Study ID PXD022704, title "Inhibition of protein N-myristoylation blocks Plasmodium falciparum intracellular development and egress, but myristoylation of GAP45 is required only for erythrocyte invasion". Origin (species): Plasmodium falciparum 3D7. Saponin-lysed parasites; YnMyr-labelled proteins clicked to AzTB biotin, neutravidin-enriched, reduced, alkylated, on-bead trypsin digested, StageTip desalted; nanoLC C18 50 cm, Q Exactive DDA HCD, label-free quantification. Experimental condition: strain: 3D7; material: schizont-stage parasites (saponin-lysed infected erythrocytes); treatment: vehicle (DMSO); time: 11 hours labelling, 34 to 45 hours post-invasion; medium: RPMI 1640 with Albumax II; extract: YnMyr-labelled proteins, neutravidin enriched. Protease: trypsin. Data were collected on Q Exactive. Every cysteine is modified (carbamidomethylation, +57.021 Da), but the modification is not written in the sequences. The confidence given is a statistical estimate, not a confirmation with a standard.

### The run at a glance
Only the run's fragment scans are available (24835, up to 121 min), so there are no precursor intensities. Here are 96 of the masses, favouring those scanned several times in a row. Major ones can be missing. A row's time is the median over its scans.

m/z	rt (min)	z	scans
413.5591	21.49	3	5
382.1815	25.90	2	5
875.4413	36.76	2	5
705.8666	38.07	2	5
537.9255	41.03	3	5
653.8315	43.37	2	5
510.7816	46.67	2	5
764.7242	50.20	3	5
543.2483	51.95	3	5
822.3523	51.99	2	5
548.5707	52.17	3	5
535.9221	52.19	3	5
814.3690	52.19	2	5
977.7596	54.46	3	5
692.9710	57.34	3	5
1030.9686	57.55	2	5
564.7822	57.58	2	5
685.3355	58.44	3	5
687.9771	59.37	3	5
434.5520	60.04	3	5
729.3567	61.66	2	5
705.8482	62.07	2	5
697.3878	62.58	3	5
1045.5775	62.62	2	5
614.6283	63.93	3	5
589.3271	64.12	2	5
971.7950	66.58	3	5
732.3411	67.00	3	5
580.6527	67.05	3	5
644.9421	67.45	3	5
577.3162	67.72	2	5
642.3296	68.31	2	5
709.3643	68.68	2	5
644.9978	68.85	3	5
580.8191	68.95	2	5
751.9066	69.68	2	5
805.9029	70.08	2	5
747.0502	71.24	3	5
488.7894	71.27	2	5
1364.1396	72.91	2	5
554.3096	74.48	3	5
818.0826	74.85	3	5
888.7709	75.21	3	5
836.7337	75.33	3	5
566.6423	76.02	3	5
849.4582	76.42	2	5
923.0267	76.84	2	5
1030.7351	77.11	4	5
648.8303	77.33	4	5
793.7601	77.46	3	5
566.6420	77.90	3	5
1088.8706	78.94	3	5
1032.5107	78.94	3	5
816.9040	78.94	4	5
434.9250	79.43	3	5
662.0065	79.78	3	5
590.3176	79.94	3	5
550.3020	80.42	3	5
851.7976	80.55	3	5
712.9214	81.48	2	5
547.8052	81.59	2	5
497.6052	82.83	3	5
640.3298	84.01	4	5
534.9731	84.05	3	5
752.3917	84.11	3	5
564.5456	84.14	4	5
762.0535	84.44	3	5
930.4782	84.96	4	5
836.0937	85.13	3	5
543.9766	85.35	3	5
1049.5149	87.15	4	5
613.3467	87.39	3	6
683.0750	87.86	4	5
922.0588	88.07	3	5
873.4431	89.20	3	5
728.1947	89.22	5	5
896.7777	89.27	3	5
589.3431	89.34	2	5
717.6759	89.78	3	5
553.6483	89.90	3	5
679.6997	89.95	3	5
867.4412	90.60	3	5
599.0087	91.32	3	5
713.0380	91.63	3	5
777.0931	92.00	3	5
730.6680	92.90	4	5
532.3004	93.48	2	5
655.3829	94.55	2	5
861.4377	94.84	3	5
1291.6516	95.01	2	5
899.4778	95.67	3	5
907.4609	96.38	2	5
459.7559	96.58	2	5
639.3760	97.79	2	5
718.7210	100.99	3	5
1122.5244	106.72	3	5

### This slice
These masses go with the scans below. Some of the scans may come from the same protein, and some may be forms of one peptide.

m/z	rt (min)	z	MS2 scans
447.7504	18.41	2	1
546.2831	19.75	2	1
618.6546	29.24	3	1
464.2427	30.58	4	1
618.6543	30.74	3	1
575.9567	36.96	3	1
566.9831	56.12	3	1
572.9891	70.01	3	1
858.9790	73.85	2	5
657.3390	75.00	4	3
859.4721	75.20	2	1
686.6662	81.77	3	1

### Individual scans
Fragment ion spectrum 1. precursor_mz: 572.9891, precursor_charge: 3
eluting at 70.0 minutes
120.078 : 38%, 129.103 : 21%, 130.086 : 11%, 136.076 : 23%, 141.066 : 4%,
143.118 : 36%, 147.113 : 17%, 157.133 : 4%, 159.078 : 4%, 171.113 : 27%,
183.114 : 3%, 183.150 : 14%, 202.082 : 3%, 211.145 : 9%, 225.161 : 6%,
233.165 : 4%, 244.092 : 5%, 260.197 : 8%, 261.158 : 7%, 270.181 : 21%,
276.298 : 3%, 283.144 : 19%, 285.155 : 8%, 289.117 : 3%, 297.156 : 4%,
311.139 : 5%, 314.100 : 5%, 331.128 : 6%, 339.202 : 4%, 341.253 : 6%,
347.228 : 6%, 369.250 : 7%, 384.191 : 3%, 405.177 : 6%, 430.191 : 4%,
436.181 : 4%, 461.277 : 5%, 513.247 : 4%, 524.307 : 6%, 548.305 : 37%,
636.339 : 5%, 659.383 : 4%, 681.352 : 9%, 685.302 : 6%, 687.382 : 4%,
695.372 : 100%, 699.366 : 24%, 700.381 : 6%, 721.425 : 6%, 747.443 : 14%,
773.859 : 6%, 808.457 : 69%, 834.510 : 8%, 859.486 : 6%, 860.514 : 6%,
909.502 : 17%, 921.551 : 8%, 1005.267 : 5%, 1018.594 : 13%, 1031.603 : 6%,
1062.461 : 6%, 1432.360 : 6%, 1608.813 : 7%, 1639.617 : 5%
Ion assignments: {"147.113": "y1", "260.197": "y2", "347.228": "y3", "461.277": "y4", "548.305": "y5", "695.372": "y6", "808.457": "y7", "1018.594": "y9", "171.113": "b2", "270.181": "b3", "369.250": "b4", "699.366": "b7", "909.502": "b9", "129.103": "y1-H2O", "130.086": "y1-NH3", "681.352": "b7-H2O", "143.118": "a2", "341.253": "a4", "183.150": "int(PL-CO)", "202.082": "int(SN)", "211.145": "int(PL)", "233.165": "int(LF-CO)", "244.092": "int(QD)", "261.158": "int(LF)", "331.128": "int(SQD)", "430.191": "int(VSQD)", "436.181": "int(FSNS)"}
Call: IGVVSQDPLLFSNSIK
Posterior probability: 0.99

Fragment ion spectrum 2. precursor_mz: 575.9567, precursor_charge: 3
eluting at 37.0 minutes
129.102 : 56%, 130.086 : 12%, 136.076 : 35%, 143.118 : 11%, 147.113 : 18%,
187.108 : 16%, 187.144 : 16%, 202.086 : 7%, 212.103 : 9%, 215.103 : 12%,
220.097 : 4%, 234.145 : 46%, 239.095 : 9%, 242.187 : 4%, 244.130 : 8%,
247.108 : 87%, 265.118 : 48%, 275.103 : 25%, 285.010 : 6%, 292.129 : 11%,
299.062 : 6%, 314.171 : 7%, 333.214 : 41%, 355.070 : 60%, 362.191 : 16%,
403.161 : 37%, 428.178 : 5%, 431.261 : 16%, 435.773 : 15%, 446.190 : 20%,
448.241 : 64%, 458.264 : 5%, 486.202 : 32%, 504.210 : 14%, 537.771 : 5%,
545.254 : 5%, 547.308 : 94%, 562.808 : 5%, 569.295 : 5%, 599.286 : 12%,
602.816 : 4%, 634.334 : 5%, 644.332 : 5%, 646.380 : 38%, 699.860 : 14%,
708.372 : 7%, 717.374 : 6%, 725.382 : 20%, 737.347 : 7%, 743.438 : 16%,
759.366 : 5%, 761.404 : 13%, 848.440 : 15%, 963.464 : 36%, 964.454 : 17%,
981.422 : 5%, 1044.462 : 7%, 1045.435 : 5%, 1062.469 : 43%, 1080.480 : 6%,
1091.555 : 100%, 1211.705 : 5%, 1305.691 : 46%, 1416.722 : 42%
Ion assignments: {"147.113": "y1", "234.145": "y2", "333.214": "y3", "448.241": "y4", "547.308": "y5", "646.380": "y6", "761.404": "y7", "848.440": "y8", "963.464": "y9", "1091.555": "y10", "1305.691": "y12", "717.374": "y13++", "1080.480": "b9", "129.102": "y1-H2O", "130.086": "y1-NH3", "537.771": "y10-NH3++", "1416.722": "y13-NH3", "708.372": "y13-H2O++", "275.103": "b2-H2O", "403.161": "b3-H2O", "504.210": "b4-H2O", "1062.469": "b9-H2O", "265.118": "a2", "187.108": "int(VS)", "215.103": "int(DV)", "242.187": "int(IK)", "244.130": "int(KD)", "292.129": "int(YQ)", "314.171": "int(DVV)", "446.190": "int(KDSD)", "458.264": "int(TIKD)", "136.076": "Imm-Y"}
Call: EYQTIKDSDVVDVSK
Posterior probability: 0.99

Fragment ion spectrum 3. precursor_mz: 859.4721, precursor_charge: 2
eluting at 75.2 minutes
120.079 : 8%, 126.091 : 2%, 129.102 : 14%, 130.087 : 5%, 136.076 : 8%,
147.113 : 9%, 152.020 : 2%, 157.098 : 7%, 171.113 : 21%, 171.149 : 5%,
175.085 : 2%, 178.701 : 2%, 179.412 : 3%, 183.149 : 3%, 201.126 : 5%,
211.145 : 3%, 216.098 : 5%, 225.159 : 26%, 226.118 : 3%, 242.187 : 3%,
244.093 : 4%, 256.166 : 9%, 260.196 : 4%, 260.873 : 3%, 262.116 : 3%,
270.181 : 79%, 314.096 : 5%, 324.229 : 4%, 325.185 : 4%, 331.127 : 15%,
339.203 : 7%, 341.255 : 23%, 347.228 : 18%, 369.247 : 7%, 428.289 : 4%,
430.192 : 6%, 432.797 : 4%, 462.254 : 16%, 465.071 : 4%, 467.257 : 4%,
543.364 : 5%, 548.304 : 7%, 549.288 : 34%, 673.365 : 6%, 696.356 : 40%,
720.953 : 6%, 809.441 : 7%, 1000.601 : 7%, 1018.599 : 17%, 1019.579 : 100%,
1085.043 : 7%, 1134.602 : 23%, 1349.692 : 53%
Relative to scan 1, the neutral mass is about 0.98 Da heavier. Recurring here: scan 1's b2, b3, b4, y1, y2 and y3. Shifted by that mass: that scan's y4 to 462.254, y5 to 549.288, y6 to 696.356, y7 to 809.441, y9 to 1019.579.
Ion assignments: {"147.113": "y1", "260.196": "y2", "347.228": "y3", "462.254": "y4", "549.288": "y5", "696.356": "y6", "809.441": "y7", "1019.579": "y9", "1134.602": "y10", "1349.692": "y12", "171.113": "b2", "270.181": "b3", "369.247": "b4", "129.102": "y1-H2O", "130.087": "y1-NH3", "242.187": "a3", "341.255": "a4", "157.098": "int(GV)", "183.149": "int(PL-CO)", "211.145": "int(PL)", "216.098": "int(SQ)", "244.093": "int(QD)", "256.166": "int(GVV)", "324.229": "int(PLL)", "331.127": "int(SQD)", "430.192": "int(VSQD)", "120.079": "Imm-F"}
Call: IGVVSQDPLLFSN(deam)SIK
Posterior probability: 0.99

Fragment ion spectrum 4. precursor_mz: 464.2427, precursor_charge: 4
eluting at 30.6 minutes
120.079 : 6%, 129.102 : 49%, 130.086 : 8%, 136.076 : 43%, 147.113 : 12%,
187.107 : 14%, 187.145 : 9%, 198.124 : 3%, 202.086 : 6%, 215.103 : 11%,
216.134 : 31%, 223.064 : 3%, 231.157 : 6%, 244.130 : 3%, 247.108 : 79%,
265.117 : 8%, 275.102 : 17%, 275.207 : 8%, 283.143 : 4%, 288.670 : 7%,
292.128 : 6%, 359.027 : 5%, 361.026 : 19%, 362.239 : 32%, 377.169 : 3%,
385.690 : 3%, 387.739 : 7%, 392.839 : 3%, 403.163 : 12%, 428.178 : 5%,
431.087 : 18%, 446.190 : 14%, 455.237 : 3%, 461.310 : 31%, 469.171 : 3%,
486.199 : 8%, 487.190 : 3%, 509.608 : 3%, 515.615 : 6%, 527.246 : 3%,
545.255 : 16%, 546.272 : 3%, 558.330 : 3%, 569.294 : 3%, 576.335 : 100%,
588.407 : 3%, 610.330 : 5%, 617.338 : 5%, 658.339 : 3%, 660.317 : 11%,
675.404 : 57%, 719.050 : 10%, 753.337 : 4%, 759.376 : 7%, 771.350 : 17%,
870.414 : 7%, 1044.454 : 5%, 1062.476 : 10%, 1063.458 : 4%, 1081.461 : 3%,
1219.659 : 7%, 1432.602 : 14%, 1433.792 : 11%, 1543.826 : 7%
Against scan 2, this peptide measures about 128.09 Da heavier. The peaks in common include scan 2's y1. Shifted by that mass: that scan's y2 to 362.239 (y3 here), y3 to 461.310 (y4 here), y4 to 576.335 (y5 here), y5 to 675.404 (y6 here), y10 to 1219.659 (y11 here).
Ion assignments: {"147.113": "y1", "275.207": "y2", "362.239": "y3", "461.310": "y4", "231.157": "y4++", "576.335": "y5", "288.670": "y5++", "675.404": "y6", "387.739": "y7++", "1219.659": "y11", "610.330": "y11++", "1433.792": "y13", "129.102": "y1-H2O", "130.086": "y1-NH3", "558.330": "y5-H2O", "1543.826": "y14-H2O", "275.102": "b2-H2O", "403.163": "b3-H2O", "1062.476": "b9-H2O", "1063.458": "b9-NH3", "265.117": "a2", "187.107": "int(VS)", "198.124": "int(SK-H2O)", "215.103": "int(DV)", "216.134": "int(SK)", "244.130": "int(KD)", "292.128": "int(YQ)", "446.190": "int(KDSD)", "136.076": "Imm-Y"}
Call: EYQTIKDSDVVDVSKK
Posterior probability: 0.99

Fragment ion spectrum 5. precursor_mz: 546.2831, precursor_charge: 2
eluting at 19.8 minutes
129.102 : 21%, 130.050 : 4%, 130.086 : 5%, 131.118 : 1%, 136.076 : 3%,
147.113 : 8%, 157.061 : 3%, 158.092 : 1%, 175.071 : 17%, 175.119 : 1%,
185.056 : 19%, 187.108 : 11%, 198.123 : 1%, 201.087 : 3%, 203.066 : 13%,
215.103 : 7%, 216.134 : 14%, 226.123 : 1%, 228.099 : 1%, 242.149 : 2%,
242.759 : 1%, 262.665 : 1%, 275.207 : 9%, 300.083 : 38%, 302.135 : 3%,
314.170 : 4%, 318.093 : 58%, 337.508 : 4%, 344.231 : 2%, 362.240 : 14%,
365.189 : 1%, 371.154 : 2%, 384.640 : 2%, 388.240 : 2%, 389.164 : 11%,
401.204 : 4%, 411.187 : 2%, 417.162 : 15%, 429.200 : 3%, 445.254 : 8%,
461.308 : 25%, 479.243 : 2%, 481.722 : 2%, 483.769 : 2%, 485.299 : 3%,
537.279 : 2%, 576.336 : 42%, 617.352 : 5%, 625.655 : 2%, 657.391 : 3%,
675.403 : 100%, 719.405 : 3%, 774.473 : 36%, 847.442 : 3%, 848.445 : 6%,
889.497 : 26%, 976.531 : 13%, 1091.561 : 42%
Against scan 4, the neutral mass is about 762.39 Da lighter. Shared peaks include that scan's y1, y2, y3, y4, y5 and y6.
Ion assignments: {"147.113": "y1", "275.207": "y2", "362.240": "y3", "461.308": "y4", "576.336": "y5", "675.403": "y6", "774.473": "y7", "889.497": "y8", "445.254": "y8++", "976.531": "y9", "203.066": "b2", "318.093": "b3", "417.162": "b4", "129.102": "y1-H2O", "130.086": "y1-NH3", "344.231": "y3-H2O", "657.391": "y6-H2O", "185.056": "b2-H2O", "300.083": "b3-H2O", "175.071": "a2", "389.164": "a4", "537.279": "prec-H2O++", "1091.561": "prec", "187.108": "int(VS)", "198.123": "int(SK-H2O)", "215.103": "int(DV)", "216.134": "int(SK)", "302.135": "int(SDV)", "314.170": "int(DVV)", "401.204": "int(SDVV)", "429.200": "int(DVVD)"}
Call: DSDVVDVSKK
Posterior probability: 0.99

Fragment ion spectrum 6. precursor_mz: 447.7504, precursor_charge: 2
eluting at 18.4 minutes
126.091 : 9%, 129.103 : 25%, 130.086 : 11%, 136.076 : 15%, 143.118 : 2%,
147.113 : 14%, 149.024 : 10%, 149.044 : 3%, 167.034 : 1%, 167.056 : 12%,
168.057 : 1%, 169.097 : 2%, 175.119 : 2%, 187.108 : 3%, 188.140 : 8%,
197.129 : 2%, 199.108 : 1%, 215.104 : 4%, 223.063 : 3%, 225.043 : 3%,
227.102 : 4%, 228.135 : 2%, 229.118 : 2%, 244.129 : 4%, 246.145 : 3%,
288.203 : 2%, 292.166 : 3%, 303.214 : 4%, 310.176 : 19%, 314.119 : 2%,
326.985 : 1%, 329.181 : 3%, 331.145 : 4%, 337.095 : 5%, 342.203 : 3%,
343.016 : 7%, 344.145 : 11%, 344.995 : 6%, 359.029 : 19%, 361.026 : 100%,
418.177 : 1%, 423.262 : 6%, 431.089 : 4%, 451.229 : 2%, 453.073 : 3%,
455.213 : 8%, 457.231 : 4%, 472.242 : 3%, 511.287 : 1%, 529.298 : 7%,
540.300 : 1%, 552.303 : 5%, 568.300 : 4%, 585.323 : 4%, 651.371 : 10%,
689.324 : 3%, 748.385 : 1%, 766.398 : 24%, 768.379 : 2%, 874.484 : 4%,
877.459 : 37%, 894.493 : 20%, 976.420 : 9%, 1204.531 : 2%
Ion assignments: {"147.113": "y1", "310.176": "y2", "423.262": "y3", "552.303": "y4", "651.371": "y5", "766.398": "y6", "244.129": "b2", "472.242": "b4", "585.323": "b5", "748.385": "b6", "129.103": "y1-H2O", "130.086": "y1-NH3", "292.166": "y2-H2O", "227.102": "b2-NH3", "455.213": "b4-NH3", "568.300": "b5-NH3", "894.493": "prec", "342.203": "int(VEI)", "344.145": "int(DVE)", "457.231": "int(DVEI)", "136.076": "Imm-Y"}
Call: KDVEIYK
Posterior probability: 0.99

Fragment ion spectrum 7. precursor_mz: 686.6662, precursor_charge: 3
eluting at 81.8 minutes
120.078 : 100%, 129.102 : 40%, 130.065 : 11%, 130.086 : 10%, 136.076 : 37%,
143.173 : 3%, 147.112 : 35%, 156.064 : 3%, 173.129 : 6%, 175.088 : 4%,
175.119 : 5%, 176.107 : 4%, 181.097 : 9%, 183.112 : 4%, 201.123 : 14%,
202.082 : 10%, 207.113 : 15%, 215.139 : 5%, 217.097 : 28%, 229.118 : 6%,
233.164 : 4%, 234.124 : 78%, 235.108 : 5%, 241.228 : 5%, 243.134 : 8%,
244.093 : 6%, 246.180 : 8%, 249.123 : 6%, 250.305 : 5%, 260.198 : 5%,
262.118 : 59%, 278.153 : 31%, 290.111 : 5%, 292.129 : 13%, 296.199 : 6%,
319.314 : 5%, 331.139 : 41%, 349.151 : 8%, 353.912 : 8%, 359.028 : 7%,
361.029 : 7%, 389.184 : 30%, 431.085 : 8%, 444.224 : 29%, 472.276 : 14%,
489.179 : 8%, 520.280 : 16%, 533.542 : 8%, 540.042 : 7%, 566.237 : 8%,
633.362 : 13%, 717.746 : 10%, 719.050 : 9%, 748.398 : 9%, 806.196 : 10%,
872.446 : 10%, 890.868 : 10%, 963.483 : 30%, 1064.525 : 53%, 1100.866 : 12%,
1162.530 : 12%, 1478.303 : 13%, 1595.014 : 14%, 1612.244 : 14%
Ion assignments: {"147.112": "y1", "278.153": "y2", "520.280": "y4", "633.362": "y5", "963.483": "y8", "1064.525": "y9", "262.118": "b2", "349.151": "b3", "129.102": "y1-H2O", "130.086": "y1-NH3", "389.184": "y3-H2O", "331.139": "b3-H2O", "444.224": "b4-H2O", "234.124": "a2", "173.129": "int(SL-CO)", "183.112": "int(SL-H2O)", "201.123": "int(SL)", "202.082": "int(SN)", "207.113": "int(FS-CO)", "215.139": "int(EL-CO)", "217.097": "int(FS-H2O)", "235.108": "int(FS)", "243.134": "int(EL)", "244.093": "int(NE)"}
Call: NFSLISNSMTSNELLEMK
Posterior probability: 0.90

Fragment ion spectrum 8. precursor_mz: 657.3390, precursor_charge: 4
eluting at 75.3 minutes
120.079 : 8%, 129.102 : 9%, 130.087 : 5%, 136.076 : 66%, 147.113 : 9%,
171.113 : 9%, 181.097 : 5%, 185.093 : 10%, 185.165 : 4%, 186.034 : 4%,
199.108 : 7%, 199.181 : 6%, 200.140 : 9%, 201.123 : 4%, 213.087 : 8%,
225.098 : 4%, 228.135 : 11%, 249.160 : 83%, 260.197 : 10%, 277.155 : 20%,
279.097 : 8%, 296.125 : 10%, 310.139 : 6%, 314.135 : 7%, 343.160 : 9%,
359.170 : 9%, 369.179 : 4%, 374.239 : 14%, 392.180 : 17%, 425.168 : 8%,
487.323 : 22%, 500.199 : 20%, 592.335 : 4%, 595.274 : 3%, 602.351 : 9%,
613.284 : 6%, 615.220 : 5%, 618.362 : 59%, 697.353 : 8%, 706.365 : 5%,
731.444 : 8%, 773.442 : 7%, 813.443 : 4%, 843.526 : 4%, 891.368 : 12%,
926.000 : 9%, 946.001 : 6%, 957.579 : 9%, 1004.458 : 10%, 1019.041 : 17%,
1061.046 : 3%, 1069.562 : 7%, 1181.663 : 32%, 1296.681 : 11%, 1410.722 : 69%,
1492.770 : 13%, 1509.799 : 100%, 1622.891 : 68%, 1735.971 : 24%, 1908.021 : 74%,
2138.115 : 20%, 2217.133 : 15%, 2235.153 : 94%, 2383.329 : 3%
Ion assignments: {"147.113": "y1", "260.197": "y2", "374.239": "y3", "487.323": "y4", "602.351": "y5", "843.526": "y7", "957.579": "y8", "1181.663": "y10", "1296.681": "y11", "1410.722": "y12", "1509.799": "y13", "1622.891": "y14", "1735.971": "y15", "926.000": "y16++", "1908.021": "y17", "1019.041": "y18++", "2138.115": "y19", "1069.562": "y19++", "2235.153": "y20", "277.155": "b2", "392.180": "b3", "891.368": "b8", "1004.458": "b9", "129.102": "y1-H2O", "130.087": "y1-NH3", "697.353": "y12-NH3++", "1492.770": "y13-NH3", "946.001": "y17-NH3++", "1061.046": "y19-NH3++", "2217.133": "y20-H2O", "249.160": "a2", "171.113": "int(PT-CO)", "181.097": "int(PT-H2O)", "185.093": "int(DP-CO)", "199.108": "int(PT)", "200.140": "int(NL-CO)", "213.087": "int(DP)", "225.098": "int(SH)", "228.135": "int(NL)", "279.097": "int(YD)", "296.125": "int(DPT-H2O)", "314.135": "int(DPT)", "343.160": "int(DIN)", "500.199": "int(PTEGD)", "613.284": "int(PTEGDI)", "136.076": "Imm-Y"}
Call: LYDPTEGDIIVNDSHNLKDINLK
Posterior probability: 0.99

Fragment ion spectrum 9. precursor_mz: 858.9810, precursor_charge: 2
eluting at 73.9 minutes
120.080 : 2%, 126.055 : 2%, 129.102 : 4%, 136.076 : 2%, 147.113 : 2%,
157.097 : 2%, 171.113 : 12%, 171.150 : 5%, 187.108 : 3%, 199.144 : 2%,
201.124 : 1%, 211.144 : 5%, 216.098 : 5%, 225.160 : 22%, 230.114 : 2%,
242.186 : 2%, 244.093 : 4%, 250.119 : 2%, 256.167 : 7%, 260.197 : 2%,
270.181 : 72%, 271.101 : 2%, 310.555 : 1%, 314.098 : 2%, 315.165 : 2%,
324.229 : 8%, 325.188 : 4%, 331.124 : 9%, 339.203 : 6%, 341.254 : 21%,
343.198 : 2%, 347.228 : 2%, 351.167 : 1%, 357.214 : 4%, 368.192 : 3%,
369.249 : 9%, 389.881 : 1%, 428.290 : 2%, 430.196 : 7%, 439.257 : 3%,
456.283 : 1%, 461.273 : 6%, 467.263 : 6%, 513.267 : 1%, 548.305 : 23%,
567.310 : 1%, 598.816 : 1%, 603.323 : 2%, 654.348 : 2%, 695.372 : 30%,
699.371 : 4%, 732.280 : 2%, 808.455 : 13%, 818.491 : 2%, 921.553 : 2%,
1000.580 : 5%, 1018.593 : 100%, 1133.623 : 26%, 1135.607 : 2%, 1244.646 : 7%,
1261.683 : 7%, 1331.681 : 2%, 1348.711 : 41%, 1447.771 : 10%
Same neutral mass as scan 1, in a different charge state, but 4 min later. Recurring here: that scan's y1, y2, y3, y4, y5, y6, y7 and y9.
Ion assignments: {"147.113": "y1", "260.197": "y2", "347.228": "y3", "461.273": "y4", "548.305": "y5", "695.372": "y6", "808.455": "y7", "1018.593": "y9", "1133.623": "y10", "567.310": "y10++", "1261.683": "y11", "1348.711": "y12", "1447.771": "y13", "171.113": "b2", "270.181": "b3", "369.249": "b4", "456.283": "b5", "699.371": "b7", "129.102": "y1-H2O", "1000.580": "y9-H2O", "1244.646": "y11-NH3", "1331.681": "y12-NH3", "242.186": "a3", "341.254": "a4", "428.290": "a5", "157.097": "int(GV)", "171.150": "int(VV-CO)", "187.108": "int(VS)", "199.144": "int(VV)", "201.124": "int(SI)", "211.144": "int(PL)", "216.098": "int(SQ)", "244.093": "int(QD)", "256.167": "int(GVV)", "315.165": "int(VSQ)", "324.229": "int(PLL)", "331.124": "int(SQD)", "343.198": "int(GVVS)", "430.196": "int(VSQD)", "439.257": "int(DPLL)", "120.080": "Imm-F"}
Call: IGVVSQDPLLFSNSIK
Posterior probability: 0.99

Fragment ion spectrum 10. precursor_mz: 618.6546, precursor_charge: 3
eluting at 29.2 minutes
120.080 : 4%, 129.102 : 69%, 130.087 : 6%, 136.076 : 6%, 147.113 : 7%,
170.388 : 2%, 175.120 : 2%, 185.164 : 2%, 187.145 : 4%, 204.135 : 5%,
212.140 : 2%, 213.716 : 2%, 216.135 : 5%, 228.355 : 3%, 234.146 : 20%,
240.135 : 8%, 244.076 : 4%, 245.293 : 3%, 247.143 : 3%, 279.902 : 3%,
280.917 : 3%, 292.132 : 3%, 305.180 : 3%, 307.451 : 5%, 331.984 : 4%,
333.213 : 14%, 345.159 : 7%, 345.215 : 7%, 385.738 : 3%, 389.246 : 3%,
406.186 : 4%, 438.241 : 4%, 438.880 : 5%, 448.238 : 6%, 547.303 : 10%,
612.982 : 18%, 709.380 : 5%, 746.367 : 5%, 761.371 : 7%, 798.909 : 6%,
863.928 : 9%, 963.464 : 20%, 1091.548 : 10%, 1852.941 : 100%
Compared with scan 2, this peptide measures about 128.09 Da heavier. The peaks in common include that scan's y1, y2, y3, y4, y5, y9 and y10.
Ion assignments: {"147.113": "y1", "234.146": "y2", "333.213": "y3", "448.238": "y4", "547.303": "y5", "963.464": "y9", "1091.548": "y10", "798.909": "y14++", "761.371": "b13++", "129.102": "y1-H2O", "130.087": "y1-NH3", "216.135": "y2-H2O", "240.135": "b2-H2O", "746.367": "b6-NH3", "612.982": "prec-NH3+++", "136.076": "Imm-Y"}
Call: KEYQTIKDSDVVDVSK
Posterior probability: 0.99

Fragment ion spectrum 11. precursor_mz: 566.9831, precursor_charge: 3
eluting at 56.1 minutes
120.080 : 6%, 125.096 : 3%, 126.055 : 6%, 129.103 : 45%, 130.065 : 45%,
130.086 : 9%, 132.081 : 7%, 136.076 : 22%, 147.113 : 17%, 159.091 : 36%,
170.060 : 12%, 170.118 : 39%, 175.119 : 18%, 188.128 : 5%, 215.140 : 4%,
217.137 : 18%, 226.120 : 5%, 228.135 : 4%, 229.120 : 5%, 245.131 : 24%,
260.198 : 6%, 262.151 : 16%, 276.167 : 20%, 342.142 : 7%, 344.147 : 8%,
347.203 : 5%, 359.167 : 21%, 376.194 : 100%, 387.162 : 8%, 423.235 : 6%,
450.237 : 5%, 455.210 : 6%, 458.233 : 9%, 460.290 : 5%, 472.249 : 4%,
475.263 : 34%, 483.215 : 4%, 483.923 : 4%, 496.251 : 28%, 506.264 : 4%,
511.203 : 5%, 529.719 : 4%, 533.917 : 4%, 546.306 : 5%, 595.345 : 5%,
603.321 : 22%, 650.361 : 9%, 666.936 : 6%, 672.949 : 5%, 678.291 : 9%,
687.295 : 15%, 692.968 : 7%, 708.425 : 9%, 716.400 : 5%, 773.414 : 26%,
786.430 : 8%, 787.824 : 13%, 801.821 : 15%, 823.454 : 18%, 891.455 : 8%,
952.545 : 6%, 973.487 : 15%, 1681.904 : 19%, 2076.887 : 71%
Ion assignments: {"147.113": "y1", "260.198": "y2", "595.345": "y5", "708.425": "y6", "823.454": "y7", "472.249": "b4", "496.251": "b8++", "129.103": "y1-H2O", "130.086": "y1-NH3", "226.120": "b2-H2O", "455.210": "b4-NH3", "973.487": "b8-H2O", "120.080": "Imm-F", "136.076": "Imm-Y"}
Call: KDVEIYKDLSFTLK
Posterior probability: 0.90

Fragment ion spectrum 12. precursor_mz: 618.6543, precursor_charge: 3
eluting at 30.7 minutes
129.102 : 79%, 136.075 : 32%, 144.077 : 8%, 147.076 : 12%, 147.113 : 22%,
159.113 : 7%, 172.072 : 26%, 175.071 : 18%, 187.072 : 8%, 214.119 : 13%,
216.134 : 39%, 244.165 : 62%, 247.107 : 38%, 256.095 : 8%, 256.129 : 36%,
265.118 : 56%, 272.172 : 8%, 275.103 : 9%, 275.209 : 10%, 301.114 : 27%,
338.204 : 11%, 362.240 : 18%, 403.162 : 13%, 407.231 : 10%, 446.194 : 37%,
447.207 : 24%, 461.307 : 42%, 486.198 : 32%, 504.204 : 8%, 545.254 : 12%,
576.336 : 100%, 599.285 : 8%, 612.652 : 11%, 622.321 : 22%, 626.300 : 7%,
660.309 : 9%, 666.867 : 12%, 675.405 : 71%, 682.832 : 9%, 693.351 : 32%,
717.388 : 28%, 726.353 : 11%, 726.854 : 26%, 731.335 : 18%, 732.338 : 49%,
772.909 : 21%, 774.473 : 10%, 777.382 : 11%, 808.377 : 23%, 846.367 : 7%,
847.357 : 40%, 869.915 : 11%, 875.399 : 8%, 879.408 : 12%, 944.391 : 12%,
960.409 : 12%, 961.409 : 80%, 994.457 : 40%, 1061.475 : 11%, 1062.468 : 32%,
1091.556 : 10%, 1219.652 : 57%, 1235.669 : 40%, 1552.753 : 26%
The same neutral mass as scan 4, at another charge and at about the same time. Shared peaks include that scan's y1, y2, y3, y4, y5, y6 and y11.
Ion assignments: {"147.113": "y1", "275.209": "y2", "362.240": "y3", "461.307": "y4", "576.336": "y5", "675.405": "y6", "338.204": "y6++", "774.473": "y7", "1091.556": "y10", "1219.652": "y11", "666.867": "y12++", "717.388": "y13++", "129.102": "y1-H2O", "772.909": "y14-NH3++", "275.103": "b2-H2O", "403.162": "b3-H2O", "504.204": "b4-H2O", "1062.468": "b9-H2O", "265.118": "a2", "612.652": "prec-H2O+++", "136.075": "Imm-Y"}
Call: EYQTIKDSDVVDVSKK
Posterior probability: 0.99

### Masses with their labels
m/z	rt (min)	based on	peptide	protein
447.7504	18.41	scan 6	KDVEIYK	PF3D7_0523000
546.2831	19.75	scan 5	DSDVVDVSKK	PF3D7_0523000
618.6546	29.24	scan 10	KEYQTIKDSDVVDVSK	PF3D7_0523000
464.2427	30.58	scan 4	EYQTIKDSDVVDVSKK	PF3D7_0523000
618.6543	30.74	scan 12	EYQTIKDSDVVDVSKK	PF3D7_0523000
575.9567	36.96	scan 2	EYQTIKDSDVVDVSK	PF3D7_0523000
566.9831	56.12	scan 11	KDVEIYKDLSFTLK	PF3D7_0523000
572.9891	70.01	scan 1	IGVVSQDPLLFSNSIK	PF3D7_0523000
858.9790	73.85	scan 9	IGVVSQDPLLFSNSIK	PF3D7_0523000
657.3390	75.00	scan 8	LYDPTEGDIIVNDSHNLKDINLK	PF3D7_0523000
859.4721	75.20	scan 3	IGVVSQDPLLFSN(deam)SIK	PF3D7_0523000
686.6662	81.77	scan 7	NFSLISNSMTSNELLEMK	PF3D7_0523000

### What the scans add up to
- Scans 1, 2, 3, 4, 5, 6, 7, 8, 9, 10, 11 and 12: 9 peptides of Multidrug resistance protein 1 (PF3D7_0523000, Q7K6A5). These scans cover residues 391-404, 429-451, 457-472 and 504-538 of its 1419 residues.